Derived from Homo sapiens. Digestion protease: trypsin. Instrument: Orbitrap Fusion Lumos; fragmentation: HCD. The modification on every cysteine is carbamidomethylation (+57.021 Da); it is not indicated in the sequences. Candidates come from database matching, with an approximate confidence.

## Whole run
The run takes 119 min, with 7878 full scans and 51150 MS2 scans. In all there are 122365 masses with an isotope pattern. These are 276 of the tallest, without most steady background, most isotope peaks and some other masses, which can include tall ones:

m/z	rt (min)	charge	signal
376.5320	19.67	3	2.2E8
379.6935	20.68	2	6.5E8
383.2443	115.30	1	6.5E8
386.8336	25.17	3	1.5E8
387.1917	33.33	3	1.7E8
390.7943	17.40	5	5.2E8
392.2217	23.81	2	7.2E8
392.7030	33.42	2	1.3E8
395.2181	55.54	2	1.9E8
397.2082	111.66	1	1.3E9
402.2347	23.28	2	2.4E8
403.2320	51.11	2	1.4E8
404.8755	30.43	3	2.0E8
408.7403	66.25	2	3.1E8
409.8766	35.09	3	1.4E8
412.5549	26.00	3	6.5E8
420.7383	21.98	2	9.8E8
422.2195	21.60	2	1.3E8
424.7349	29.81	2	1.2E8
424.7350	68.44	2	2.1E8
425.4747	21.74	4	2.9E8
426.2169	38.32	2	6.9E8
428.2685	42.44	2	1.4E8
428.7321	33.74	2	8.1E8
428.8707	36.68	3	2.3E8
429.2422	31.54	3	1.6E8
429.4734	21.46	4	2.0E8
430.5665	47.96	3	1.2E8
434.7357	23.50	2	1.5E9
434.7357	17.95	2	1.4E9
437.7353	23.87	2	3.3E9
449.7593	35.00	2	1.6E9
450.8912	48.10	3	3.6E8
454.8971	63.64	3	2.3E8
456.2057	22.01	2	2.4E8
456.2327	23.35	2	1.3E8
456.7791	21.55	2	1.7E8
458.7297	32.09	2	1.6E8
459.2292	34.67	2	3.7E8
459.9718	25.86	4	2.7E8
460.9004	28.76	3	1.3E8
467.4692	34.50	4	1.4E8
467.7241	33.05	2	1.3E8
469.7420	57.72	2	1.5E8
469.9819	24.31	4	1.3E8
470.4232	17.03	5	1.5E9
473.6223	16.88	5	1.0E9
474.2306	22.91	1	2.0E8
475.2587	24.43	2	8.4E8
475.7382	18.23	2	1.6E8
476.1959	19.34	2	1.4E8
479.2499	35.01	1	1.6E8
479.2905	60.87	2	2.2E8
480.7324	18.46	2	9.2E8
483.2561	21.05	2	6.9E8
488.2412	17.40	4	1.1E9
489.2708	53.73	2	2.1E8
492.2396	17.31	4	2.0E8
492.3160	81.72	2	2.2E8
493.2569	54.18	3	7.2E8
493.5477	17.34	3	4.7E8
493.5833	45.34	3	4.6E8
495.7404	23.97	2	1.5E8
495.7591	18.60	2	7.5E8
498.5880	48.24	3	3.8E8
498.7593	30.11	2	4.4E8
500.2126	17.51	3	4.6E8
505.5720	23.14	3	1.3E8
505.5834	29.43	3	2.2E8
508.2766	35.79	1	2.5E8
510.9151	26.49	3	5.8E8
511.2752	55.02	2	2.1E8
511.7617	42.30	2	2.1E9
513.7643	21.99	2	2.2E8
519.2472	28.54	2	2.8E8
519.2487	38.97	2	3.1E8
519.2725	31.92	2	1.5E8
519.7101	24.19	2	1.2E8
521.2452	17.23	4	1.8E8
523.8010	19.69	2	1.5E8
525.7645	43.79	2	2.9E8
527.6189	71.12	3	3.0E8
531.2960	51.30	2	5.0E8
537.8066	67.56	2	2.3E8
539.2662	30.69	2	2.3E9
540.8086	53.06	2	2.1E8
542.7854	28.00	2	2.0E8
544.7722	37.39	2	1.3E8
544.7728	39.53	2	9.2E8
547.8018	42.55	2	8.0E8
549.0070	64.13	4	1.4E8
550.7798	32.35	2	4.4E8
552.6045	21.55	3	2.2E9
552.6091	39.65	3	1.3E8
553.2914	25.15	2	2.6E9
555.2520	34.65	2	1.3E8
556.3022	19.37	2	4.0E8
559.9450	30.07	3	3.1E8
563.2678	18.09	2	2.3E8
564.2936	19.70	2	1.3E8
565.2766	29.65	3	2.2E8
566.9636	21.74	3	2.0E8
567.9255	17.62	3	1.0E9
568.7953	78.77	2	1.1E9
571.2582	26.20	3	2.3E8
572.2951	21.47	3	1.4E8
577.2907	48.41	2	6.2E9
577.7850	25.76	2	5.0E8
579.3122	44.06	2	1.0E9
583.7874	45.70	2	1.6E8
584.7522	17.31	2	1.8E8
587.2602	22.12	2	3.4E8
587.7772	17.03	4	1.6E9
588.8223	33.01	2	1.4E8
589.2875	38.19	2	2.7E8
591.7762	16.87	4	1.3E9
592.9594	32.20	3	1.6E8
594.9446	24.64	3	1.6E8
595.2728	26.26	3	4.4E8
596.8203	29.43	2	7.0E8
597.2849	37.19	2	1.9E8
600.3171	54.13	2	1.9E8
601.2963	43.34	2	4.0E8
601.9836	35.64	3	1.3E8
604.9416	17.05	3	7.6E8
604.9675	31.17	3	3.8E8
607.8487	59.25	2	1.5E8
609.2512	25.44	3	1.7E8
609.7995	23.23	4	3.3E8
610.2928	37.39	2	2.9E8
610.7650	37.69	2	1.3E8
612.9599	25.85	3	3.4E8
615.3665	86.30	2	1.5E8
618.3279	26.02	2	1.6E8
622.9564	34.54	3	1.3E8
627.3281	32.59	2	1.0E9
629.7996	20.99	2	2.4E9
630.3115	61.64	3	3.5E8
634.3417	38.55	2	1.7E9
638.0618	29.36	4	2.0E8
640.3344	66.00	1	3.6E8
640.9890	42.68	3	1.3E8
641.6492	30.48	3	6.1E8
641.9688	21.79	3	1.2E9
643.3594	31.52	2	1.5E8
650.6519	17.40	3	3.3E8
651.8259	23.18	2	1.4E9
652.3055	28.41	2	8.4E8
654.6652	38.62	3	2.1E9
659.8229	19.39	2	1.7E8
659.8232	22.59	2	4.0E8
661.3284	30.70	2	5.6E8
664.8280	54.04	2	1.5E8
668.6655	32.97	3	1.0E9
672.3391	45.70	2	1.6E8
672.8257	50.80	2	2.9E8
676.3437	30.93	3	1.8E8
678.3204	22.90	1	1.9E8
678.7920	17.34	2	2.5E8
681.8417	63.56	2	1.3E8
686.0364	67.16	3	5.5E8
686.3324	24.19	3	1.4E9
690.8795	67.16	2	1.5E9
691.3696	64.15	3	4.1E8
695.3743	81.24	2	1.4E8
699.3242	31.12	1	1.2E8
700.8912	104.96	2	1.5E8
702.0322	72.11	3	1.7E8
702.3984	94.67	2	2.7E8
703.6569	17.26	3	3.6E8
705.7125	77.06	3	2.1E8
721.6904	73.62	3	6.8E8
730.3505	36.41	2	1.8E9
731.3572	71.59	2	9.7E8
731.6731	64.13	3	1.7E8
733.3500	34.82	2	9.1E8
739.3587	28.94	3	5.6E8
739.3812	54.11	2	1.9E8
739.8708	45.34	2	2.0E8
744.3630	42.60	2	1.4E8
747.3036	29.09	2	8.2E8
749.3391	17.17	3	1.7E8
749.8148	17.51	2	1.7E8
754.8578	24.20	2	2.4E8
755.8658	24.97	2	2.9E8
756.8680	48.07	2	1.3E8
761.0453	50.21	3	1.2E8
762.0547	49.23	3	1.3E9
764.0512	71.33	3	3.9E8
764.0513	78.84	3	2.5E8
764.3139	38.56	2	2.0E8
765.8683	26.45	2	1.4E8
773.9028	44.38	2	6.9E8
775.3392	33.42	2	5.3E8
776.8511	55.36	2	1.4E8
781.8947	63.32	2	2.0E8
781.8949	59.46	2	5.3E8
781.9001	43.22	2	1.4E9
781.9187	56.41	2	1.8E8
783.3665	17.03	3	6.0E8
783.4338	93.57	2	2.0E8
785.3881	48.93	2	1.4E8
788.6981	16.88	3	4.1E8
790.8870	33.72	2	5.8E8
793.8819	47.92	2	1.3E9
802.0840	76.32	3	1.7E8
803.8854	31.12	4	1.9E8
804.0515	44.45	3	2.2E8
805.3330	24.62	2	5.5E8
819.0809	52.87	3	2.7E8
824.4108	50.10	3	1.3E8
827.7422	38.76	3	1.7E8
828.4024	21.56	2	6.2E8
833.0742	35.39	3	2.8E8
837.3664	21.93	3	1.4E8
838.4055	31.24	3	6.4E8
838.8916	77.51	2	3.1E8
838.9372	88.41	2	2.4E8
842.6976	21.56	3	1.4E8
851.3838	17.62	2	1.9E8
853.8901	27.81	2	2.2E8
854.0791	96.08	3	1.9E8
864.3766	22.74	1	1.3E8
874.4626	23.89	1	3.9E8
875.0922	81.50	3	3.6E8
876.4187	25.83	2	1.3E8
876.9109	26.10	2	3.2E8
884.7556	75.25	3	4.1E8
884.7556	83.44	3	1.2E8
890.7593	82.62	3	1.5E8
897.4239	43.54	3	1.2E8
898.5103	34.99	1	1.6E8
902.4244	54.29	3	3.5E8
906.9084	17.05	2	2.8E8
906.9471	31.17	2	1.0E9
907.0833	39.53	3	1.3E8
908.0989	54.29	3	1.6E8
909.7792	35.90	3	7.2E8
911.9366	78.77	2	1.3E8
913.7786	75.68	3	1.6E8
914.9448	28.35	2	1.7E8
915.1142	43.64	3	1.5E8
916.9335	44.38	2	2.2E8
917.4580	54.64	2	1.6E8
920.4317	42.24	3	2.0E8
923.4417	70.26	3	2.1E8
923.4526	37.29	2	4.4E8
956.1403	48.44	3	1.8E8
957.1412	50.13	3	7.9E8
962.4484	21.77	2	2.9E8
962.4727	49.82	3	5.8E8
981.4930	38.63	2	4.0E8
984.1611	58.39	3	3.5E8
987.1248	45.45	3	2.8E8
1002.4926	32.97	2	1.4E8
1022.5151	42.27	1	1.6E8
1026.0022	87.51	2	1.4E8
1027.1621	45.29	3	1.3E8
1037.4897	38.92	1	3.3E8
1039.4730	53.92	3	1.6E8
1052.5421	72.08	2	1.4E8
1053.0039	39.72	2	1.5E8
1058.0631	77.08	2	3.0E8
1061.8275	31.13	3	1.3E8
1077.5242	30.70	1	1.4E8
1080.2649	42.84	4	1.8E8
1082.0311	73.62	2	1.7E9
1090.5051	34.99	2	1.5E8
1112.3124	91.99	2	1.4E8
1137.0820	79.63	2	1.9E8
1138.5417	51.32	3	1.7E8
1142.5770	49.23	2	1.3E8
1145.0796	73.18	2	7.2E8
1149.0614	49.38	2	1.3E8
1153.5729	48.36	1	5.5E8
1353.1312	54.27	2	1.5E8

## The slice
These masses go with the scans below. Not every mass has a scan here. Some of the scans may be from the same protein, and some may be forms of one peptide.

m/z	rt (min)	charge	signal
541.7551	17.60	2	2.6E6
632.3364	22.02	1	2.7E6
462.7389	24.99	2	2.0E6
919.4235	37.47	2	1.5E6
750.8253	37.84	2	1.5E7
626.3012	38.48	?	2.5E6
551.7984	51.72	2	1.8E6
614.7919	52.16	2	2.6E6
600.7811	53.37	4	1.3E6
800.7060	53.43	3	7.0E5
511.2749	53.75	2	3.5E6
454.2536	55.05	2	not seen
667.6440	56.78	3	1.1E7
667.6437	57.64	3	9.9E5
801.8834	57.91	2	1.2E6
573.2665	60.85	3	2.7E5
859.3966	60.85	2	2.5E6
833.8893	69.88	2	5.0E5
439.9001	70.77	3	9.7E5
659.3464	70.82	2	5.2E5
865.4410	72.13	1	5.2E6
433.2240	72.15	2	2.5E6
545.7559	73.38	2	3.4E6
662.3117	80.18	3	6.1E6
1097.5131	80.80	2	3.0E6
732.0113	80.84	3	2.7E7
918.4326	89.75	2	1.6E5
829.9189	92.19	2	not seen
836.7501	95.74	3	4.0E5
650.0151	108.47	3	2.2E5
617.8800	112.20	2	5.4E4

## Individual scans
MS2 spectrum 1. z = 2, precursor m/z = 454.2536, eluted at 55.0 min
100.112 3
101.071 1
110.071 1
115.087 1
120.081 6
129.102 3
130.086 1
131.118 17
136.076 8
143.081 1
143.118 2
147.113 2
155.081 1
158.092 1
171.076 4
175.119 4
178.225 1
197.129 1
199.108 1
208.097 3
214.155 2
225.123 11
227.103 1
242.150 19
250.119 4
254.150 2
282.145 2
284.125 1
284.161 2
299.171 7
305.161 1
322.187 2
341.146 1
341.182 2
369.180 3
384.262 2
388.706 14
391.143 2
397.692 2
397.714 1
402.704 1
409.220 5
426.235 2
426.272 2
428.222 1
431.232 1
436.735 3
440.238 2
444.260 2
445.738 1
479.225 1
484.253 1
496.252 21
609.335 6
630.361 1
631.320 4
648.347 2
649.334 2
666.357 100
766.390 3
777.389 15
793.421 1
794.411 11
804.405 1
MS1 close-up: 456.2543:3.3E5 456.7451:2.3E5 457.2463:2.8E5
Annotation: y1 +R = 175.119, y2 +F = 322.187, y3 +S = 409.220, y4 +S = 496.252, y5 +I = 609.335, y6 +G = 666.357, y7 +Q = 794.411, y7²⁺ = 397.714, b2 +LQ = 242.150, b3 +G = 299.171, y1-NH3 = 158.092, y2-NH3 = 305.161, y4-NH3 = 479.225, y6-H2O = 648.347, y6-NH3 = 649.334, y7-NH3 = 777.389, y7-H2O²⁺ = 388.706, b2-NH3 = 225.123, b3-NH3 = 282.145, a2 = 214.155, precursor-NH3²⁺ = 445.738, Q immonium = 101.071, F immonium = 120.081
Interpretation: LQGISSFR [high]
Source protein: Collagen alpha-2(VI) chain (COL6A2, P12110)

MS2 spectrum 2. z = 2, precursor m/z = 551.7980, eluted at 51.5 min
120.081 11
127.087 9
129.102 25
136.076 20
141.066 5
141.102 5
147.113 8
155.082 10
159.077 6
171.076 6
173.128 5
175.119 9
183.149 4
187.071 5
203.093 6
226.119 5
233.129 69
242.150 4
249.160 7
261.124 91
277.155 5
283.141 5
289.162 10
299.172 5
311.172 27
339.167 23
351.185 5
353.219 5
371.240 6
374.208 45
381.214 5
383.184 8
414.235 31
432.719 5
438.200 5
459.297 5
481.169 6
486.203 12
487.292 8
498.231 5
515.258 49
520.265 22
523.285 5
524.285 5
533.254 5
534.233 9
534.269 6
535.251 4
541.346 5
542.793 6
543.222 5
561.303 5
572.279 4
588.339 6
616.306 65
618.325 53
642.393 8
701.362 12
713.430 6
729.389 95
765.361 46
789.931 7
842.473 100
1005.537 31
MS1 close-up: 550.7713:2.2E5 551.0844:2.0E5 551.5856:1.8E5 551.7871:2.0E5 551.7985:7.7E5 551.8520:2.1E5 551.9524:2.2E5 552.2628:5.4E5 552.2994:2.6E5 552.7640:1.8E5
Annotation: y1 +R = 175.119, y2 +N = 289.162, y4 +PE = 515.258, y5 +T = 616.306, y6 +L = 729.389, y7 +I = 842.473, y8 +Y = 1005.537, b2 +PY = 261.124, b3 +I = 374.208, b4 +L = 487.292, b5 +T = 588.339, y4-NH3 = 498.231, a2 = 233.129, a4 = 459.297, precursor-H2O²⁺ = 542.793, YI-CO internal = 249.160, YI internal = 277.155, Y immonium = 136.076
Interpretation: PYILTPENR [high]
Source protein: EGF-containing fibulin-like extracellular matrix protein 1 (EFEMP1, Q12805)

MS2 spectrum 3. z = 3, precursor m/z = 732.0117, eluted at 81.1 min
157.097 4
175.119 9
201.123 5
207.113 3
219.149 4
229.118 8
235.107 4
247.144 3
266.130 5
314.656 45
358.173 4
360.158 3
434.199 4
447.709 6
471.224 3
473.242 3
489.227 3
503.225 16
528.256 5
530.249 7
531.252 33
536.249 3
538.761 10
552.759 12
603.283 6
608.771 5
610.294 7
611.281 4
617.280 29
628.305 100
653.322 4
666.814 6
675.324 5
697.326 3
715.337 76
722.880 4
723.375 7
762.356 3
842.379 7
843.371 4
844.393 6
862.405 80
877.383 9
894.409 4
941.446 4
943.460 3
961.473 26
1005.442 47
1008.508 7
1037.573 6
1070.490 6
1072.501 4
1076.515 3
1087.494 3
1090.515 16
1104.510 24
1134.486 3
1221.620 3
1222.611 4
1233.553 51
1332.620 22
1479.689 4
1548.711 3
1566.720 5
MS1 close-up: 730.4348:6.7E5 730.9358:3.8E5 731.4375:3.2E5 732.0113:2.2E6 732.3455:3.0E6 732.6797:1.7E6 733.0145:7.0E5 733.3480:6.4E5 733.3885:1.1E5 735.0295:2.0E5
Annotation: y1 +R = 175.119, y4 +GSD = 434.199, y5 +P = 531.252, y5²⁺ = 266.130, y6 +P = 628.305, y6²⁺ = 314.656, y7 +S = 715.337, y7²⁺ = 358.173, y8 +F = 862.405, y9 +V = 961.473, y10 +E = 1090.515, b5 = 528.256, b6 +F = 675.324, b7 +S = 762.356, b8 +D = 877.383, b9 +Q = 1005.442, b9²⁺ = 503.225, b10 +V = 1104.510, b10²⁺ = 552.759, b11 +E = 1233.553, b11²⁺ = 617.280, b12 +V = 1332.620, b12²⁺ = 666.814, b13 +F = 1479.689, b14 +S = 1566.720, y6-H2O = 610.294, y6-NH3 = 611.281, y7-H2O = 697.326, y8-H2O = 844.393, y9-H2O = 943.460, y10-H2O = 1072.501, b10-NH3 = 1087.494, b11-NH3²⁺ = 608.771, b14-H2O = 1548.711, a10 = 1076.515, VE-CO internal = 201.123, FS-CO internal = 207.113, VF-CO internal = 219.149, VE internal = 229.118, FS internal = 235.107, VF internal = 247.144
Interpretation: YGGLHFSDQVEVFSPPGSDR [high]
Source protein: Collagen alpha-2(VI) chain (COL6A2, P12110)

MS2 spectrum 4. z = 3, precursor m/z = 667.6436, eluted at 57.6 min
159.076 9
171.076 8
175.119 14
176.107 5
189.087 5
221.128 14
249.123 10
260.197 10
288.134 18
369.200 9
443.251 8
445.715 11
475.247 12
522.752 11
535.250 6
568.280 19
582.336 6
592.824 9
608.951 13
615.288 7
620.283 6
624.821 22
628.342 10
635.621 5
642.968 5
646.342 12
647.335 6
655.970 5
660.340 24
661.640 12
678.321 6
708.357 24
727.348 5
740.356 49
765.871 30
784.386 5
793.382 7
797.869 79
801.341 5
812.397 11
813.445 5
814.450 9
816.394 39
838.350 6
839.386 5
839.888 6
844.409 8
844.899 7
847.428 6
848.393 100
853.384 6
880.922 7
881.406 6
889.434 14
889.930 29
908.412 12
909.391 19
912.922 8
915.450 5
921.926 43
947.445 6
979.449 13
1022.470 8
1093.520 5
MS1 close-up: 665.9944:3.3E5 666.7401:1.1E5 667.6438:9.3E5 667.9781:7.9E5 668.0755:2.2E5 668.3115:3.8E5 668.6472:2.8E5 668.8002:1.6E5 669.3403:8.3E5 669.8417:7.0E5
Annotation: nothing assigned
Interpretation: not identified

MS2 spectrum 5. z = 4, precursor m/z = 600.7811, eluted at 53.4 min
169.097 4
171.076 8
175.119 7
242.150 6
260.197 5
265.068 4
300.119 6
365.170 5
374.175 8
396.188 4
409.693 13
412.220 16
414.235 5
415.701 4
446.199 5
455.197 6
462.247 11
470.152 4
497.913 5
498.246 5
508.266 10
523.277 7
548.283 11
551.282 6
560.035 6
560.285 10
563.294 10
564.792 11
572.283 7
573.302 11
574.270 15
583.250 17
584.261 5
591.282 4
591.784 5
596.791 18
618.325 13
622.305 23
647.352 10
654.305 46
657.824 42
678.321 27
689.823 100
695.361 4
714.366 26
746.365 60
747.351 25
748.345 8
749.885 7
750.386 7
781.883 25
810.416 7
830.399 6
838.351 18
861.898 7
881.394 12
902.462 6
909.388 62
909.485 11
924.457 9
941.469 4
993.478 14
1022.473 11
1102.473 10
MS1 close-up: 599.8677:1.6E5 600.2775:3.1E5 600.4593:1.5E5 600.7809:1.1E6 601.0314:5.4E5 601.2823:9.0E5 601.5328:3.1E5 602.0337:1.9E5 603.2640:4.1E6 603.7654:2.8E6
Annotation: y1 +R = 175.119, y8²⁺ = 523.277, y9²⁺ +M(ox) = 596.791, y10²⁺ +N(deam) = 654.305, y11²⁺ +A = 689.823, y12²⁺ +L = 746.365, y12³⁺ = 497.913, y13²⁺ +A = 781.883, y14²⁺ +C = 861.898, b4 = 462.247, b5 +T = 563.294, b6 +D = 678.321, b7 +C = 838.351, b8 +A = 909.388, b8²⁺ = 455.197, b9 +L = 1022.473, y9-CH4SO²⁺ = 564.792, y10-CH4SO²⁺ = 622.305, y11-CH4SO²⁺ = 657.824, y12-CH4SO²⁺ = 714.366, y13-CH4SO²⁺ = 749.885, a8 = 881.394, QI internal = 242.150, y12³⁺ M+1 = 498.246, y13-CH4SO²⁺ M+1 = 750.386
Interpretation: RGTFTDCALAN(deam)M(ox)TEQIRQDR [high]
Source protein: Collagen alpha-2(VI) chain (COL6A2, P12110)

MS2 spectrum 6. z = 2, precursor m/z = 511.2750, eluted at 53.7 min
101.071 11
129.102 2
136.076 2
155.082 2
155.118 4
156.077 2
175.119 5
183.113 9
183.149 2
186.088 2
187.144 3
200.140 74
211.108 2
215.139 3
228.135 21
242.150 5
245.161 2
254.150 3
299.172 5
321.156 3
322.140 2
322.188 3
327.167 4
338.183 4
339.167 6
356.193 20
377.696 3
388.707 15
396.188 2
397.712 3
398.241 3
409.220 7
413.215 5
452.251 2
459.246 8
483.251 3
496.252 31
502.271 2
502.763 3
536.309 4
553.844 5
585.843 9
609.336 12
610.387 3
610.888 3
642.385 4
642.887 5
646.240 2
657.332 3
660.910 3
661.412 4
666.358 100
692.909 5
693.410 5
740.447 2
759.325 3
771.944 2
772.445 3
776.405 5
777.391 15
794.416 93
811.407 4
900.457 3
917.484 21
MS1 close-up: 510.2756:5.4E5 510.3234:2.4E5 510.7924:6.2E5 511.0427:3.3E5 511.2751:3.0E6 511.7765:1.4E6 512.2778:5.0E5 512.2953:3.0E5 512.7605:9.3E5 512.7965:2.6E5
Relative to scan 1, this peptide measures about 114.04 Da heavier. Shared peaks include that scan's y1, y2, y3, y4, y5, y6, y7 and y7²⁺. Shifted by that mass: scan 1's b2 to 356.193 (b3 here), b3 to 413.215 (b4 here).
Annotation: y1 +R = 175.119, y2 +F = 322.188, y3 +S = 409.220, y4 +S = 496.252, y5 +I = 609.336, y6 +G = 666.358, y7 +Q = 794.416, y7²⁺ = 397.712, b2 +NL = 228.135, b3 +Q = 356.193, b4 +G = 413.215, y7-H2O = 776.405, y7-NH3 = 777.391, y7-H2O²⁺ = 388.707, b2-NH3 = 211.108, b3-H2O = 338.183, b3-NH3 = 339.167, b4-NH3 = 396.188, a2 = 200.140, precursor-H2O²⁺ = 502.271, precursor-NH3²⁺ = 502.763, QG internal = 186.088, LQ internal = 242.150, LQG internal = 299.172, SSF internal = 322.140, Q immonium = 101.071
Interpretation: NLQGISSFR [high]
Source protein: Collagen alpha-2(VI) chain (COL6A2, P12110)

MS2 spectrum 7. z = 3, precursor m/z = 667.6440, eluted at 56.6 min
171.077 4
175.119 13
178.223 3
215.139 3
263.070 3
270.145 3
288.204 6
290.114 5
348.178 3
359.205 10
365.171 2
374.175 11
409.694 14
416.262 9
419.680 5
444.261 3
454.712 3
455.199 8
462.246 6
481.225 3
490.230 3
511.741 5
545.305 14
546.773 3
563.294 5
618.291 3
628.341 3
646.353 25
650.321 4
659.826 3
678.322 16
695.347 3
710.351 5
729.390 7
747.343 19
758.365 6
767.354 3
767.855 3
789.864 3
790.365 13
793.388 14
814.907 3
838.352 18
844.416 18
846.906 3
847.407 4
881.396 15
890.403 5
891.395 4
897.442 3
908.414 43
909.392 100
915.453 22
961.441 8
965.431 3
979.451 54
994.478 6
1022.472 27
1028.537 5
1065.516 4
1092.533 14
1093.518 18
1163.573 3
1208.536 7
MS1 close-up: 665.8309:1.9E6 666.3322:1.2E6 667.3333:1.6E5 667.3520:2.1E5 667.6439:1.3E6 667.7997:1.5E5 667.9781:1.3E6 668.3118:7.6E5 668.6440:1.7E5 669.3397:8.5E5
Against scan 5, the neutral mass is about 399.19 Da lighter. Shared peaks include scan 5's b4, b5, b6, b7, b8, b8²⁺, b9 and y1. Shifted by that mass, divided by the ion's charge: scan 5's y10²⁺ to 454.712 (y7²⁺ here), y11²⁺ to 490.230 (y8²⁺ here), y12²⁺ to 546.773 (y9²⁺ here).
Annotation: y1 +R = 175.119, y2 +I = 288.204, y3 +Q = 416.262, y4 +E = 545.305, y5 +T = 646.353, y6 +M(ox) = 793.388, y7 +N(deam) = 908.414, y7²⁺ = 454.712, y8 +A = 979.451, y8²⁺ = 490.230, y9 +L = 1092.533, y9²⁺ = 546.773, y10 +A = 1163.573, b4 = 462.246, b5 +T = 563.294, b6 +D = 678.322, b7 +C = 838.352, b7²⁺ = 419.680, b8 +A = 909.392, b8²⁺ = 455.199, b9 +L = 1022.472, b9²⁺ = 511.741, b10 +A = 1093.518, b11 +N(deam) = 1208.536, y5-H2O = 628.341, y6-CH4SO = 729.390, y7-CH4SO = 844.416, y7-H2O = 890.403, y8-CH4SO = 915.453, y8-H2O = 961.441, y8-H2O²⁺ = 481.225, y9-CH4SO = 1028.537, a8 = 881.396, a9 = 994.478, a10 = 1065.516, N(deam)M(ox) internal = 263.070
Interpretation: RGTFTDCALAN(deam)M(ox)TEQIR [high]
Source protein: Collagen alpha-2(VI) chain (COL6A2, P12110)

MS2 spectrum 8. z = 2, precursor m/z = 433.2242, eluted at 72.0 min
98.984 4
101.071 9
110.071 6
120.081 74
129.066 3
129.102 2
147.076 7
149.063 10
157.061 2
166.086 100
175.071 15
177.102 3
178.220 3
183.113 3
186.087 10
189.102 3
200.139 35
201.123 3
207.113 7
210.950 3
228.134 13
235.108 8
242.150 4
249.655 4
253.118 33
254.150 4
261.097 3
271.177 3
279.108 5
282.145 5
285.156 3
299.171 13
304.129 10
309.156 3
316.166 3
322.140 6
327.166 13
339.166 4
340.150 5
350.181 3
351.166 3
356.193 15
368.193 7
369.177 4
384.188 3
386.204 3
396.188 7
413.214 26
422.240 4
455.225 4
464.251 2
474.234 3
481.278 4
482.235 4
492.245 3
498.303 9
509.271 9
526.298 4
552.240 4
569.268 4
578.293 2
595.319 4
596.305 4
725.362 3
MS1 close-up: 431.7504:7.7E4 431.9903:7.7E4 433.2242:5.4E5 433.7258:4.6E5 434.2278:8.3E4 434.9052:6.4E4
Against scan 6, the neutral mass is about 156.10 Da lighter. Recurring here: scan 6's b2, b3 and b4. Moved by the same mass: that scan's y2 to 166.086 (y1 here), y3 to 253.118 (y2 here), y4 to 340.150 (y3 here).
Annotation: y1 +F = 166.086, y2 +S = 253.118, y3 +S = 340.150, b2 +NL = 228.134, b3 +Q = 356.193, b4 +G = 413.214, b5 +I = 526.298, y2-H2O = 235.108, y3-H2O = 322.140, y5-H2O = 492.245, b3-NH3 = 339.166, b4-NH3 = 396.188, b5-NH3 = 509.271, b6-H2O = 595.319, b6-NH3 = 596.305, a2 = 200.139, a5 = 498.303, SS-CO internal = 147.076, SS-H2O internal = 157.061, SS internal = 175.071, IS-H2O internal = 183.113, QG internal = 186.087, IS internal = 201.123, LQ internal = 242.150, LQG internal = 299.171, QGIS internal = 386.204, Q immonium = 101.071, F immonium = 120.081
Interpretation: NLQGISSF [high]
Source protein: Collagen alpha-2(VI) chain (COL6A2, P12110)

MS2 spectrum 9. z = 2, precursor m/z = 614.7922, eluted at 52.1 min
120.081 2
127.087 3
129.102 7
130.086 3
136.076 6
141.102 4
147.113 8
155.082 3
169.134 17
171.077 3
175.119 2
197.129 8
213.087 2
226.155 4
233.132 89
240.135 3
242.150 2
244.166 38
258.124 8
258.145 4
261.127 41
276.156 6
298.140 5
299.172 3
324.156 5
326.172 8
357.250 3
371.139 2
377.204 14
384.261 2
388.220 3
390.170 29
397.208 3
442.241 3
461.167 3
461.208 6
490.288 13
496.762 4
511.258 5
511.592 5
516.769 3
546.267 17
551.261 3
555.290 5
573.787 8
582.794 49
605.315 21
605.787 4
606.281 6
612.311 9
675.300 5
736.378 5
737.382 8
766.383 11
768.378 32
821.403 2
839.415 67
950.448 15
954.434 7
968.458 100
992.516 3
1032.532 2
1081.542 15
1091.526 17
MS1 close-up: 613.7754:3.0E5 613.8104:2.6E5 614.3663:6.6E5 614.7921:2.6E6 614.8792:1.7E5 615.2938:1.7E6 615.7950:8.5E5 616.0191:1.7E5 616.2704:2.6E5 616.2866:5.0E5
Annotation: y1 +K = 147.113, y2 +E = 276.156, y3 +T = 377.204, y4 +L = 490.288, y5 +N(deam) = 605.315, y6 +Y = 768.378, y7 +A = 839.415, y8 +E = 968.458, y9 +L = 1081.542, b2 +M(ox)L = 261.127, b3 +E = 390.170, b4 +A = 461.208, y1-H2O = 129.102, y1-NH3 = 130.086, y2-H2O = 258.145, y7-H2O = 821.403, y8-H2O = 950.448, b2-CH4SO = 197.129, b3-CH4SO = 326.172, b4-CH4SO = 397.208, b6-CH4SO = 675.300, a2 = 233.132, precursor-CH4SO²⁺ = 582.794, precursor-H2O²⁺ = 605.787, precursor-NH3²⁺ = 606.281, Y immonium = 136.076
Interpretation: M(ox)LEAYN(deam)LTEK [high]
Source protein: Collagen alpha-1(XII) chain (COL12A1, Q99715)

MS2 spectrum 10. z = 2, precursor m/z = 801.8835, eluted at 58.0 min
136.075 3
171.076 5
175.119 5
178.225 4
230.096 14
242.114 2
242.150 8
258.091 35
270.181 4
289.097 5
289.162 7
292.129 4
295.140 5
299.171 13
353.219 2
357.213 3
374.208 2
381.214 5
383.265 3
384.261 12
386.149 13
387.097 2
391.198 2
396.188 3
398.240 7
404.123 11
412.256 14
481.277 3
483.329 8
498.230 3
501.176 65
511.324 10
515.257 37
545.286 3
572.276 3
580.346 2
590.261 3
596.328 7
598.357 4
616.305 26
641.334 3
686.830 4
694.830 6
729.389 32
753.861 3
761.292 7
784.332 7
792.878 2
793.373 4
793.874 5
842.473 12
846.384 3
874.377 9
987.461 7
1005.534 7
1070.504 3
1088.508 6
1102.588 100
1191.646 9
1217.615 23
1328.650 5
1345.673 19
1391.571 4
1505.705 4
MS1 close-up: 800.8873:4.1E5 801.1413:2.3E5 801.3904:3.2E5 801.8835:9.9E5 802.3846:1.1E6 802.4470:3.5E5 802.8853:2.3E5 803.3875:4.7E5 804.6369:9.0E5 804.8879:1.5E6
Relative to scan 2, this peptide measures about 500.17 Da heavier. Recurring here: scan 2's y1, y2, y4, y5, y6, y7 and y8. Shifted by that mass: that scan's b2 to 761.292 (b6 here), b3 to 874.377 (b7 here), b4 to 987.461 (b8 here), b5 to 1088.508 (b9 here).
Annotation: y1 +R = 175.119, y2 +N = 289.162, y4 +PE = 515.257, y5 +T = 616.305, y6 +L = 729.389, y7 +I = 842.473, y8 +Y = 1005.534, y9 +P = 1102.588, y10 +D = 1217.615, y11 +Q = 1345.673, y12 +C = 1505.705, b2 +PC = 258.091, b3 +Q = 386.149, b4 +D = 501.176, b6 +PY = 761.292, b7 +I = 874.377, b8 +L = 987.461, b9 +T = 1088.508, y4-NH3 = 498.230, y11-NH3 = 1328.650, b9-H2O = 1070.504, a2 = 230.096, a7 = 846.384, precursor-H2O²⁺ = 792.878, precursor-NH3²⁺ = 793.373, CQ internal = 289.097, PYI internal = 374.208, CQD internal = 404.123, Y immonium = 136.075, precursor-NH3²⁺ M+1 = 793.874
Interpretation: PCQDPYILTPENR [high]
Source protein: EGF-containing fibulin-like extracellular matrix protein 1 (EFEMP1, Q12805)

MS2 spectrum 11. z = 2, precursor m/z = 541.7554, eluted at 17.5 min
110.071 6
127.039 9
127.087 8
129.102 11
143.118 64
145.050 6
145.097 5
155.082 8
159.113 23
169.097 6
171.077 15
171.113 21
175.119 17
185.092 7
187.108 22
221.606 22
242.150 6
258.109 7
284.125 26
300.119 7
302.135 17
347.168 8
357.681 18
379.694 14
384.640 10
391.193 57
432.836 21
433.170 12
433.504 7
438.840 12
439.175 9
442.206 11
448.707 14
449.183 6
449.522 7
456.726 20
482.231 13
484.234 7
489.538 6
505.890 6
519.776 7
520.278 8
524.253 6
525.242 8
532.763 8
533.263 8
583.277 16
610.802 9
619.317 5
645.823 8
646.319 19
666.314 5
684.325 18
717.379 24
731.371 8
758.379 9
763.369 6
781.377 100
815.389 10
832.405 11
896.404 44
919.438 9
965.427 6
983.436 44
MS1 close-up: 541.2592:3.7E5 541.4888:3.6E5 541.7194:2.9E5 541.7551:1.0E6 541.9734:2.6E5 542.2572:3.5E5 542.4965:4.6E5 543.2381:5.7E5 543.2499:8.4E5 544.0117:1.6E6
Annotation: y4 = 482.231, y5 +T = 583.277, y6 +T = 684.325, y7 +P = 781.377, y7²⁺ = 391.193, y8 +D = 896.404, y8²⁺ = 448.707, y9 +S = 983.436, b2 +VS = 187.108, b3 +D = 302.135, y1-H2O = 129.102, y6-H2O = 666.314, y7-CH4SO = 717.379, y7-H2O = 763.369, y8-CH4SO = 832.405, y9-CH4SO = 919.438, y9-H2O = 965.427, b2-H2O = 169.097, b3-H2O = 284.125, a2 = 159.113, SDP internal = 300.119
Interpretation: VSDPTTSTM(ox)K [high]
Source protein: Collagen alpha-1(XII) chain (COL12A1, Q99715)

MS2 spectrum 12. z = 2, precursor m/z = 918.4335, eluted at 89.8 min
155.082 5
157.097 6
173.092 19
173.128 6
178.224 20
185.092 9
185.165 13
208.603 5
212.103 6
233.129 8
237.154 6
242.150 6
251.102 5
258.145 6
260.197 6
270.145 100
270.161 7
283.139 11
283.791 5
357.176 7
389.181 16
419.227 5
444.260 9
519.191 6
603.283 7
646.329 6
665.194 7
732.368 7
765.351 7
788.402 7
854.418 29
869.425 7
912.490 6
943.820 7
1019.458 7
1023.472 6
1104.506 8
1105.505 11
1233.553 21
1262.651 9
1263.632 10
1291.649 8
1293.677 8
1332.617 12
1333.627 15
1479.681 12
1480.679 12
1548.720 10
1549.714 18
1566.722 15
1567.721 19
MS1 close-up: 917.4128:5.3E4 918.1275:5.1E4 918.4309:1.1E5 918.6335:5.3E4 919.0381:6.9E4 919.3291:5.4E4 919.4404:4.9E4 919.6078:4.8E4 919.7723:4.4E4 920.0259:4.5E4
Against scan 3, this peptide measures about 358.16 Da lighter. Shared peaks include scan 3's b10, b11, b12, b13 and b14. Shifted by that mass: that scan's y5 to 173.092 (y2 here), y6 to 270.145 (y3 here), y7 to 357.176 (y4 here).
Annotation: y2 +PG = 173.092, y3 +P = 270.145, y4 +S = 357.176, b10 = 1104.506, b11 +E = 1233.553, b12 +V = 1332.617, b13 +F = 1479.681, b14 +S = 1566.722, y2-H2O = 155.082, b14-H2O = 1548.720, b10 M+1 = 1105.505, b12 M+1 = 1333.627, b13 M+1 = 1480.679, b14-H2O M+1 = 1549.714, b14 M+1 = 1567.721
Interpretation: YGGLHFSDQVEVFSPPG [fairly high]
Source protein: Collagen alpha-2(VI) chain (COL6A2, P12110)

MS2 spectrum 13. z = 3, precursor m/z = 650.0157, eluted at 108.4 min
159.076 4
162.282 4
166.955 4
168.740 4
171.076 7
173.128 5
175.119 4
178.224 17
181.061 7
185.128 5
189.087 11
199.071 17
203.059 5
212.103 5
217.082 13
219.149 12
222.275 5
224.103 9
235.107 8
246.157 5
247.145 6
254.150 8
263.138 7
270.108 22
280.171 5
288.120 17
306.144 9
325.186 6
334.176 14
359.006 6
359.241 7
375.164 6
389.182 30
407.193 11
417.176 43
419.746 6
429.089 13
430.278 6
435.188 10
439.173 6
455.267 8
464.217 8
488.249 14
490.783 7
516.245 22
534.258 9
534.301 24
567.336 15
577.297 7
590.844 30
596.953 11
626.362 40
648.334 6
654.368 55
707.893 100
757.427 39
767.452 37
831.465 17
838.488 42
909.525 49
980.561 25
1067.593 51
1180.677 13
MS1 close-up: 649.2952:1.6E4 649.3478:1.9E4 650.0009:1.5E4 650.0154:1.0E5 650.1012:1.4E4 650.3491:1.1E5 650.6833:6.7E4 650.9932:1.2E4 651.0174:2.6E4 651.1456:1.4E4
Annotation: y1 +R = 175.119, y2 +A = 246.157, y3 +I = 359.241, y4 +A = 430.278, y5 +H = 567.336, y6 +S = 654.368, y7 +I = 767.452, y8 +A = 838.488, y8²⁺ = 419.746, y9 +A = 909.525, y9²⁺ = 455.267, y10 +A = 980.561, y10²⁺ = 490.783, y11 +S = 1067.593, y11²⁺ = 534.301, y12 +L = 1180.677, y12²⁺ = 590.844, y13²⁺ +A = 626.362, y14²⁺ +Y = 707.893, y15²⁺ +V = 757.427, b2 +ES = 217.082, b3 +A = 288.120, b4 +F = 435.188, b5 +V = 534.258, b2-H2O = 199.071, b3-H2O = 270.108, b4-H2O = 417.176, b5-H2O = 516.245, a2 = 189.087, a4 = 407.193, SA internal = 159.076, AL internal = 185.128, FV-CO internal = 219.149, YA internal = 235.107, FV internal = 247.145, VY internal = 263.138, SAF internal = 306.144, VYA internal = 334.176
Interpretation: ESAFVYALSAAAISHAIAR [high]
Source protein: Protein Wnt-11 (WNT11, O96014)

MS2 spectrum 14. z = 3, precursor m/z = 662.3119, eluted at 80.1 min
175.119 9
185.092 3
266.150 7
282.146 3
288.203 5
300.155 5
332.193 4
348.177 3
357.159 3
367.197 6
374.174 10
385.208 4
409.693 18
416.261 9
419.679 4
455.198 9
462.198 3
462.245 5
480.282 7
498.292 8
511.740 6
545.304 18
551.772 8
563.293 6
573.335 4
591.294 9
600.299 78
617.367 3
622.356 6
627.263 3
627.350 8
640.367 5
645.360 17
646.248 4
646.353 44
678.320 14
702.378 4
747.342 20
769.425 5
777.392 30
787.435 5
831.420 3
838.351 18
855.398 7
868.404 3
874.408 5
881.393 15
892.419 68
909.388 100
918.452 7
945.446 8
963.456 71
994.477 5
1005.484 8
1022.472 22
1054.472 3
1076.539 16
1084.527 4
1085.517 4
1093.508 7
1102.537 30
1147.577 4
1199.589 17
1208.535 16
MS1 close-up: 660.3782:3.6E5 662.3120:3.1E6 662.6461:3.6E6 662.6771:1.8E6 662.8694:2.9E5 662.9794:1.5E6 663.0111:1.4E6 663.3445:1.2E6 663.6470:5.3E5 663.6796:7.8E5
Compared with scan 7, the neutral mass is about 16.00 Da lighter. The peaks in common include scan 7's b9²⁺, b10, b11, y1, y2, y3, y4 and y5. Moved by the same mass: that scan's y6 to 777.392, y7 to 892.419, y8 to 963.456, y9 to 1076.539, y10 to 1147.577.
Annotation: y1 +R = 175.119, y2 +I = 288.203, y3 +Q = 416.261, y4 +E = 545.304, y5 +T = 646.353, y6 +M = 777.392, y7 +N(deam) = 892.419, y8 +A = 963.456, y9 +L = 1076.539, y10 +A = 1147.577, b4 = 462.245, b5 +T = 563.293, b6 +D = 678.320, b7 +C = 838.351, b7²⁺ = 419.679, b8 +A = 909.388, b8²⁺ = 455.198, b9 +L = 1022.472, b9²⁺ = 511.740, b10 +A = 1093.508, b11 +N(deam) = 1208.535, y7-H2O = 874.408, y8-H2O = 945.446, a8 = 881.393, a9 = 994.477, LAN(deam) internal = 300.155
Interpretation: RGTFTDCALAN(deam)MTEQIR [high]
Source protein: Collagen alpha-2(VI) chain (COL6A2, P12110)

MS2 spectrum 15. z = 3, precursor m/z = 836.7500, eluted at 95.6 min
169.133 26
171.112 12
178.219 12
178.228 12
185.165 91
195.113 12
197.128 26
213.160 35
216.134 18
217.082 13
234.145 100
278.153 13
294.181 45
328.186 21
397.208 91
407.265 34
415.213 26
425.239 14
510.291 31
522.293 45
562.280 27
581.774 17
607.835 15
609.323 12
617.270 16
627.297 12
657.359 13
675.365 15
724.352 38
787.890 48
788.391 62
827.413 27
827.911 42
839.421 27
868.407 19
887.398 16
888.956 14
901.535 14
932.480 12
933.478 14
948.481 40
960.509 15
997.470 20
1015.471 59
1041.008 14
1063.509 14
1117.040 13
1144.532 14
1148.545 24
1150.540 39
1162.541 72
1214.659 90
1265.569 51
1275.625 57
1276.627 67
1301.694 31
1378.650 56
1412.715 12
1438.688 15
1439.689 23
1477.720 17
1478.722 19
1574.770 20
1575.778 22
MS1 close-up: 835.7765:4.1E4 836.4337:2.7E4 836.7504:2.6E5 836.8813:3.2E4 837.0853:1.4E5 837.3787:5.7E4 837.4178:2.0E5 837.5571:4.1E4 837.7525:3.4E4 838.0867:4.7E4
Annotation: y2 +MK = 278.153, y3 +H = 415.213, y4 +F = 562.280, y5 +L = 675.365, y7 +IL = 901.535, y10 +PTD = 1214.659, y10²⁺ = 607.835, y11 +S = 1301.694, y14²⁺ +TM(ox)Q = 839.421, y15²⁺ +V = 888.956, y20²⁺ = 1148.545, b2 +VL = 213.160, b3 +D = 328.186, y12-NH3 = 1412.715, b6-H2O = 627.297, a2 = 185.165
Interpretation: VLDTSESVTM(ox)QSPTDILLFHMK [high]
Source protein: Collagen alpha-2(VI) chain (COL6A2, P12110)

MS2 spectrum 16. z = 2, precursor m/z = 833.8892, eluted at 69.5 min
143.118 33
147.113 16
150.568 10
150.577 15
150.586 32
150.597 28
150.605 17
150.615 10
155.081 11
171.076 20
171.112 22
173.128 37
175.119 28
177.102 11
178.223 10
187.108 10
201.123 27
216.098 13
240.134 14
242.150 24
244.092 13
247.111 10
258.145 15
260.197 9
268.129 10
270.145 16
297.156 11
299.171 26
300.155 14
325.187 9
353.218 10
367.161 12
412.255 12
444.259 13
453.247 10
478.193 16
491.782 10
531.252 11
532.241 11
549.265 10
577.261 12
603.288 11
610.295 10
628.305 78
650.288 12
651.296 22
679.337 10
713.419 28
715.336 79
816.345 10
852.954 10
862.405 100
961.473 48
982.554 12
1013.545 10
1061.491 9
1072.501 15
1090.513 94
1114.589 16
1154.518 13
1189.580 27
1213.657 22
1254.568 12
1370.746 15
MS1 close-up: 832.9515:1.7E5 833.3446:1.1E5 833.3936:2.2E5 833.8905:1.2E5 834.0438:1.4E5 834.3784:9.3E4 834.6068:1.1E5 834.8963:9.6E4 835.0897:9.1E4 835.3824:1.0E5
Against scan 3, this peptide measures about 527.25 Da lighter. The peaks in common include scan 3's y1, y5, y6, y7, y8, y9 and y10. Moved by the same mass: that scan's b9 to 478.193 (b4 here), b10 to 577.261 (b5 here).
Annotation: y1 +R = 175.119, y5 = 531.252, y6 +P = 628.305, y7 +S = 715.336, y8 +F = 862.405, y9 +V = 961.473, y10 +E = 1090.513, y11 +V = 1189.580, b4 = 478.193, b5 +V = 577.261, y6-H2O = 610.295, y10-H2O = 1072.501, a5 = 549.265
Interpretation: FSDQVEVFSPPGSDR [high]
Source protein: Collagen alpha-2(VI) chain (COL6A2, P12110)

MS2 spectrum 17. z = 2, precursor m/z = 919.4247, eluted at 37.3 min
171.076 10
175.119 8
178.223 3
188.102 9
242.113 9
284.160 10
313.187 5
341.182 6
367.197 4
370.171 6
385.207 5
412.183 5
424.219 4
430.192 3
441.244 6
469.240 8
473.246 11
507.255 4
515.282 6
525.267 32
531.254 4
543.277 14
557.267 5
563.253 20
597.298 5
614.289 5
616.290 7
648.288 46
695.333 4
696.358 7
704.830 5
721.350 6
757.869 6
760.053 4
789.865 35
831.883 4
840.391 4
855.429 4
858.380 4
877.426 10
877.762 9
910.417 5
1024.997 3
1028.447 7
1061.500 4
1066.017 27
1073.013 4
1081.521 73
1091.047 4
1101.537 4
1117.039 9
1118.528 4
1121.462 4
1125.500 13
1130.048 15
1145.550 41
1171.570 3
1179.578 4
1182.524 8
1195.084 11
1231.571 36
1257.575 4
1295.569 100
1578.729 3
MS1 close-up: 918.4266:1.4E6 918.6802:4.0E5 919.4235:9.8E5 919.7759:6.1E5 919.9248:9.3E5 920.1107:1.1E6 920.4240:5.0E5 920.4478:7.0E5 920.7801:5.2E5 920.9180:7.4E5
Annotation: y1 +R = 175.119, y5 = 557.267, y6 +G = 614.289, y8 +PM(ox) = 858.380, y10 +P(ox)G = 1028.447, y11 +P = 1125.500, y11²⁺ = 563.253, y12 +G = 1182.524, y13 +P(ox) = 1295.569, y13²⁺ = 648.288, y14²⁺ +L = 704.830, y16 +P(ox)G = 1578.729, y16²⁺ = 789.865, y17²⁺ +T = 840.391, b5 = 430.192, b6 +L = 543.277, y11-CH4SO = 1061.500, y11-CH4SO²⁺ = 531.254, y12-CH4SO = 1118.528, y13-CH4SO = 1231.571, y13-CH4SO²⁺ = 616.290, y16-CH4SO²⁺ = 757.869, y17-NH3²⁺ = 831.883, b3-H2O = 242.113, b5-H2O = 412.183, b6-H2O = 525.267, b8-H2O = 695.333, a6 = 515.282, precursor-H2O²⁺ = 910.417, P(ox)G internal = 171.076, P(ox)GL internal = 284.160, GLP(ox)G internal = 341.182, TP(ox)GL internal = 385.207
Interpretation: TGTP(ox)GLP(ox)GPP(ox)GPM(ox)GPP(ox)GDR [low]; alternatively TGTP(ox)GLP(ox)GPP(ox)GP(ox)MGPP(ox)GDR [very low]
The fragments leave the site open.
Source protein: Collagen alpha-1(XII) chain (COL12A1, Q99715), if the peptide is right

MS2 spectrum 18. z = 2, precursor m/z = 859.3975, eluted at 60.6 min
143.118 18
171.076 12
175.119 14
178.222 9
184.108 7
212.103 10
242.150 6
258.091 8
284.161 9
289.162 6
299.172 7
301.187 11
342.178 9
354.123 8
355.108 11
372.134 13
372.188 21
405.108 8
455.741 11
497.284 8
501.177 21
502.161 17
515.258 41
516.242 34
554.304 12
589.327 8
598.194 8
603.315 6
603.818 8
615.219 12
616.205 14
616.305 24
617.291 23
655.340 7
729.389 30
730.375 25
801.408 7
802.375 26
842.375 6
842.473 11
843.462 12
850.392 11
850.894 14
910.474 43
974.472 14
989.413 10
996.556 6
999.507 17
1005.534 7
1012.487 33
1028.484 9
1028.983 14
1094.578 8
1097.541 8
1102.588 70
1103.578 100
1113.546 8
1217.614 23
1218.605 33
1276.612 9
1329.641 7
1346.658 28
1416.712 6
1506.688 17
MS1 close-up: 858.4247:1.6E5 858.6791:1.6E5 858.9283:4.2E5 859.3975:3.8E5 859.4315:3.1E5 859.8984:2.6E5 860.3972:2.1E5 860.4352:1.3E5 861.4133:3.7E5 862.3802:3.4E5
Relative to scan 10, the neutral mass is about 115.03 Da heavier. The peaks in common include scan 10's y2, y4, y5, y6, y7, y8, y9 and y10. Shifted by that mass: that scan's b3 to 501.177 (b4 here), b4 to 616.205 (b5 here).
Annotation: y1 +R = 175.119, y2 +N = 289.162, y4 +PE = 515.258, y5 +T = 616.305, y6 +L = 729.389, y7 +I = 842.473, y8 +Y = 1005.534, y9 +P = 1102.588, y10 +D = 1217.614, y11 +Q(deam) = 1346.658, y12 +C = 1506.688, y13²⁺ +P = 802.375, b2 +NP = 212.103, b3 +C = 372.134, b4 +Q(deam) = 501.177, b5 +D = 616.205, y11-NH3 = 1329.641, b3-H2O = 354.123, b3-NH3 = 355.108, b5-H2O = 598.194, a2 = 184.108, precursor-H2O²⁺ = 850.392, PC internal = 258.091, CQ(deam)D internal = 405.108, PCQ(deam)D internal = 502.161, precursor-H2O²⁺ M+1 = 850.894
Interpretation: NPCQ(deam)DPYILTPENR [high]
Source protein: EGF-containing fibulin-like extracellular matrix protein 1 (EFEMP1, Q12805)

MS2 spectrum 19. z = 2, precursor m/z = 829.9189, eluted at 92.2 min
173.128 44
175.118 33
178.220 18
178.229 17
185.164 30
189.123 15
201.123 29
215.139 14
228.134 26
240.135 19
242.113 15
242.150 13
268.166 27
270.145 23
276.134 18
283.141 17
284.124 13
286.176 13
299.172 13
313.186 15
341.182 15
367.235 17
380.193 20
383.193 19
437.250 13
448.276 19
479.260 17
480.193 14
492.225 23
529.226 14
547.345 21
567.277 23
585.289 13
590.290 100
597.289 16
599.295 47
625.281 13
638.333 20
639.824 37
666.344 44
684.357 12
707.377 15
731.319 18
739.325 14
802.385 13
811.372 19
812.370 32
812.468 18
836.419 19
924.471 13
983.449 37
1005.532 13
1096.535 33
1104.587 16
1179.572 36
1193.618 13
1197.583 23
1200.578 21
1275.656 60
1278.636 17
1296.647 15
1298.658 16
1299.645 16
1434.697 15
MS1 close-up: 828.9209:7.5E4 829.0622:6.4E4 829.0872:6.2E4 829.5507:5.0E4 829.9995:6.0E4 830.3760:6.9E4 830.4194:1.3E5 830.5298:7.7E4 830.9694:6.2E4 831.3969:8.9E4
Annotation: y2 +IG = 189.123, b3 +EHI = 380.193, b4 +V = 479.260, b6 +DL = 707.377, b7 +E = 836.419, b8 +M(ox) = 983.449, b8²⁺ = 492.225, b9 +L = 1096.535, b10 +T = 1197.583, b10²⁺ = 599.295, b11 +V = 1296.647, b10-H2O = 1179.572, b10-H2O²⁺ = 590.290, b11-H2O = 1278.636, b11-H2O²⁺ = 639.824
Interpretation: EHIVDLEM(ox)LTVSSIG [high]
Source protein: EGF-containing fibulin-like extracellular matrix protein 1 (EFEMP1, Q12805)

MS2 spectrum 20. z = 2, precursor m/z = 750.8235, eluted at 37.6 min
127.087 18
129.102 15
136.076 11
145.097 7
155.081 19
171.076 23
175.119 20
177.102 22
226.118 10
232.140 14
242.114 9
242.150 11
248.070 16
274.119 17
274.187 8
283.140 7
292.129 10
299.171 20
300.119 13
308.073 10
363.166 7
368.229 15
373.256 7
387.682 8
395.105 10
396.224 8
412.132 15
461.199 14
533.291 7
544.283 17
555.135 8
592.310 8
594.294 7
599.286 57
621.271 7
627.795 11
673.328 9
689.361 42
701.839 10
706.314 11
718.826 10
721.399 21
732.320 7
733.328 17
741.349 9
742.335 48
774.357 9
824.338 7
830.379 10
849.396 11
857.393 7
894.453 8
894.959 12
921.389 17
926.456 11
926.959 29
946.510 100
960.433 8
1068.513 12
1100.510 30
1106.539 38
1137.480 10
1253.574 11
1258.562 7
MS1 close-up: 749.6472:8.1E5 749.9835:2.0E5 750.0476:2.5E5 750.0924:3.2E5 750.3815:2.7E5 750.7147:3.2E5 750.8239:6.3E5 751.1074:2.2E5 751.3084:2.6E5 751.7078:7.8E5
Annotation: y1 +R = 175.119, y2 +V = 274.187, y3 +V = 373.256, y6 +GYQ = 721.399, y8 +PQ = 946.510, y9 +C = 1106.539, y10 +M(ox) = 1253.574, b2 +SC = 248.070, b3 +M(ox) = 395.105, b4 +C = 555.135, precursor-CH4SO²⁺ = 718.826, PQG internal = 283.140, PQGYQV internal = 673.328, Y immonium = 136.076
Interpretation: SCM(ox)CPQGYQVVR [high]
Source protein: EGF-containing fibulin-like extracellular matrix protein 1 (EFEMP1, Q12805)

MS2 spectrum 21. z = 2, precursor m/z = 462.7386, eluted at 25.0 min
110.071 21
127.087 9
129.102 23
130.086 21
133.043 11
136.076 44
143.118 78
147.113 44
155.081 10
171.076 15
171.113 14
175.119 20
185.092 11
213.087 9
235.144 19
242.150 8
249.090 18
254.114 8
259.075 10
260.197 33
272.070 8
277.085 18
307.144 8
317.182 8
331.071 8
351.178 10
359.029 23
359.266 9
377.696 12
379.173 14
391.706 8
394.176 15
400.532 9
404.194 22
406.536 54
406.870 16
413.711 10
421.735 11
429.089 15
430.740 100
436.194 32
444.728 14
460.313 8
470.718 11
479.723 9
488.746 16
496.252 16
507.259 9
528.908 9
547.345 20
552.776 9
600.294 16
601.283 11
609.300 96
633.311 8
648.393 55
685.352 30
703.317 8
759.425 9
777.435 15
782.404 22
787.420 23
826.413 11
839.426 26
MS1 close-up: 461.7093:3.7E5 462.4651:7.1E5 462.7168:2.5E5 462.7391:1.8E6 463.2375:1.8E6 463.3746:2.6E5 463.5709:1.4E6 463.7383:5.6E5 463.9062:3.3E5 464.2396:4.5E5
Annotation: y1 +K = 147.113, y2 +L = 260.197, y3 +V = 359.266, y4 +T = 460.313, y5 +S = 547.345, y6 +T = 648.393, y7 +E = 777.435, b2 +M(ox)E = 277.085, y1-H2O = 129.102, y1-NH3 = 130.086, y7-H2O = 759.425, b2-CH4SO = 213.087, b2-H2O = 259.075, b6-CH4SO = 601.283, a2 = 249.090, precursor-CH4SO²⁺ = 430.740
Interpretation: M(ox)ETSTVLK [high]
Source protein: Collagen alpha-1(XII) chain (COL12A1, Q99715)

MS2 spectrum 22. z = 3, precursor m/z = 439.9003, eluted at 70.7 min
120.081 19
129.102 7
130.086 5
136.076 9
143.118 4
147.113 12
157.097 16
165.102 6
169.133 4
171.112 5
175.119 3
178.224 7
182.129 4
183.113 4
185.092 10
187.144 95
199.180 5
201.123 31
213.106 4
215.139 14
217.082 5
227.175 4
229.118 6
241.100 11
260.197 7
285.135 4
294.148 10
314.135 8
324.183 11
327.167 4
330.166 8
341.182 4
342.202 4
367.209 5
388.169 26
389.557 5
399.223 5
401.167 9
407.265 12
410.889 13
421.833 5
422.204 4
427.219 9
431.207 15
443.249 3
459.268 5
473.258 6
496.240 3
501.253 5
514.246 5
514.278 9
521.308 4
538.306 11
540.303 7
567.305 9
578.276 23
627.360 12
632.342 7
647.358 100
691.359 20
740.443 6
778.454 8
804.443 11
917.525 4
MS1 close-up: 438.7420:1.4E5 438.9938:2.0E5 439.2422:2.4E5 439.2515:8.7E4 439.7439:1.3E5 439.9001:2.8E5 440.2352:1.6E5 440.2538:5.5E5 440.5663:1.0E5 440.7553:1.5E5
Annotation: y1 +K = 147.113, y2 +M(ox) = 294.148, y3 +H = 431.207, y4 +F = 578.276, y5 +L = 691.359, y6 +L = 804.443, y7 +I = 917.525, y7²⁺ = 459.268, y9²⁺ +TD = 567.305, y10³⁺ +P = 410.889, b2 +SP = 185.092, b4 +TD = 401.167, b5 +I = 514.246, y1-H2O = 129.102, y1-NH3 = 130.086, y3-CH4SO = 367.209, y4-CH4SO = 514.278, y5-CH4SO = 627.360, y6-CH4SO = 740.443, b5-H2O = 496.240, a2 = 157.097, PTD internal = 314.135, TDI internal = 330.166, DIL internal = 342.202, PTDI internal = 427.219, TDIL internal = 443.249, PTDIL internal = 540.303, F immonium = 120.081
Interpretation: SPTDILLFHM(ox)K [high]
Source protein: Collagen alpha-2(VI) chain (COL6A2, P12110)

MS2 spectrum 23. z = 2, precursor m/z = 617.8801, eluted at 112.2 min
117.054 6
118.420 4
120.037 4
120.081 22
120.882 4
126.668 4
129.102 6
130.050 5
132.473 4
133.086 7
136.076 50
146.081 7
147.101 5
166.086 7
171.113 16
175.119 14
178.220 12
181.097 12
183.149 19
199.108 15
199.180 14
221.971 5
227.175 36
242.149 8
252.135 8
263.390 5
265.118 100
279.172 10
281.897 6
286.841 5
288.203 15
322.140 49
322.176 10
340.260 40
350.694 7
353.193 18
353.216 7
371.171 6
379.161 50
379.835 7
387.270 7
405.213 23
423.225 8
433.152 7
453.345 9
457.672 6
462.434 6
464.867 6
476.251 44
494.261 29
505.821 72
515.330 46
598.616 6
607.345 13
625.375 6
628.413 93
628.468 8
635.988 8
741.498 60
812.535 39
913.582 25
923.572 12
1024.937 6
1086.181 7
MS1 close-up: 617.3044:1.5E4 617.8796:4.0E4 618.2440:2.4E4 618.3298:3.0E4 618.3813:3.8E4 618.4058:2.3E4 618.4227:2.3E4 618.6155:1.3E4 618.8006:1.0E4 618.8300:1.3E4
Annotation: y1 +R = 175.119, y2 +L = 288.203, y3 +V = 387.270, y4 +Q = 515.330, y5 +L = 628.413, y6 +L = 741.498, y7 +A = 812.535, y8 +T = 913.582, y9²⁺ +P = 505.821, b3 +(pyro)-QLP = 322.176, b4 +T = 423.225, b5 +A = 494.261, b6 +L = 607.345, b4-H2O = 405.213, b5-H2O = 476.251, PT-CO internal = 171.113, PT-H2O internal = 181.097, PT internal = 199.108, LL-CO internal = 199.180, LL internal = 227.175, LQ internal = 242.149
Interpretation: (pyro)-QLPTALLQVLR [high]
Source protein: UPF0450 protein C17orf58 (C17orf58, Q2M2W7)

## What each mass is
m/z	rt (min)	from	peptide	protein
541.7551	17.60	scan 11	VSDPTTSTM(ox)K	COL12A1
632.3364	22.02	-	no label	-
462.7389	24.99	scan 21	M(ox)ETSTVLK	COL12A1
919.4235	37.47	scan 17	TGTP(ox)GLP(ox)GPP(ox)GPM(ox)GPP(ox)GDR (uncertain)	COL12A1, if the peptide is right
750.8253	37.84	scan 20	SCM(ox)CPQGYQVVR	EFEMP1
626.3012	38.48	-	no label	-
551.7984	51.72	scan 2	PYILTPENR	EFEMP1
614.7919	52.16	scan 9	M(ox)LEAYN(deam)LTEK	COL12A1
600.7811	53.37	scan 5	RGTFTDCALAN(deam)M(ox)TEQIRQDR	COL6A2
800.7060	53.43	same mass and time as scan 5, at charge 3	RGTFTDCALAN(deam)M(ox)TEQIRQDR	COL6A2
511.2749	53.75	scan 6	NLQGISSFR	COL6A2
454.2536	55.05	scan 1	LQGISSFR	COL6A2
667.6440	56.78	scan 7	RGTFTDCALAN(deam)M(ox)TEQIR	COL6A2
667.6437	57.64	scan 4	no label	-
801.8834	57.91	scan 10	PCQDPYILTPENR	EFEMP1
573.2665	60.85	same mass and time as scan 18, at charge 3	NPCQ(deam)DPYILTPENR	EFEMP1
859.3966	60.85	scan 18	NPCQ(deam)DPYILTPENR	EFEMP1
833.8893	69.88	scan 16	FSDQVEVFSPPGSDR	COL6A2
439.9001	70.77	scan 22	SPTDILLFHM(ox)K	COL6A2
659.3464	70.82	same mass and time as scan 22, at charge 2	SPTDILLFHM(ox)K	COL6A2
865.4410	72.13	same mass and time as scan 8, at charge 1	NLQGISSF	COL6A2
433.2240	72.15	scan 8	NLQGISSF	COL6A2
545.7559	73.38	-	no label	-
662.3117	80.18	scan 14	RGTFTDCALAN(deam)MTEQIR	COL6A2
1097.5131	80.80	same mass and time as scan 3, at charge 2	YGGLHFSDQVEVFSPPGSDR	COL6A2
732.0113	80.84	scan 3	YGGLHFSDQVEVFSPPGSDR	COL6A2
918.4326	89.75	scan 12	YGGLHFSDQVEVFSPPG	COL6A2
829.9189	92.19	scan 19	EHIVDLEM(ox)LTVSSIG	EFEMP1
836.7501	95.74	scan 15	VLDTSESVTM(ox)QSPTDILLFHMK	COL6A2
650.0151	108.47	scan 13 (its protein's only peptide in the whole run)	ESAFVYALSAAAISHAIAR	WNT11 (rests on one peptide)
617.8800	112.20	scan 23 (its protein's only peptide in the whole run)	(pyro)-QLPTALLQVLR	C17orf58 (rests on one peptide)

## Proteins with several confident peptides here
- Scans 1, 3, 5, 6, 7, 8, 12, 14, 15, 16 and 22: 10 peptides of Collagen alpha-2(VI) chain (COL6A2, P12110). These scans cover residues 50-71, 96-115 and 121-149 of its 1019 residues.
- Scans 2, 10, 18, 19 and 20: 5 peptides of EGF-containing fibulin-like extracellular matrix protein 1 (EFEMP1, Q12805). These scans cover residues 317-328, 363-376 and 460-474 of its 493 residues.
- Scans 9, 11 and 21: 3 peptides of Collagen alpha-1(XII) chain (COL12A1, Q99715). These scans cover residues 822-831, 1435-1442 and 2523-2532 of its 3063 residues. Scan 17 may belong here too.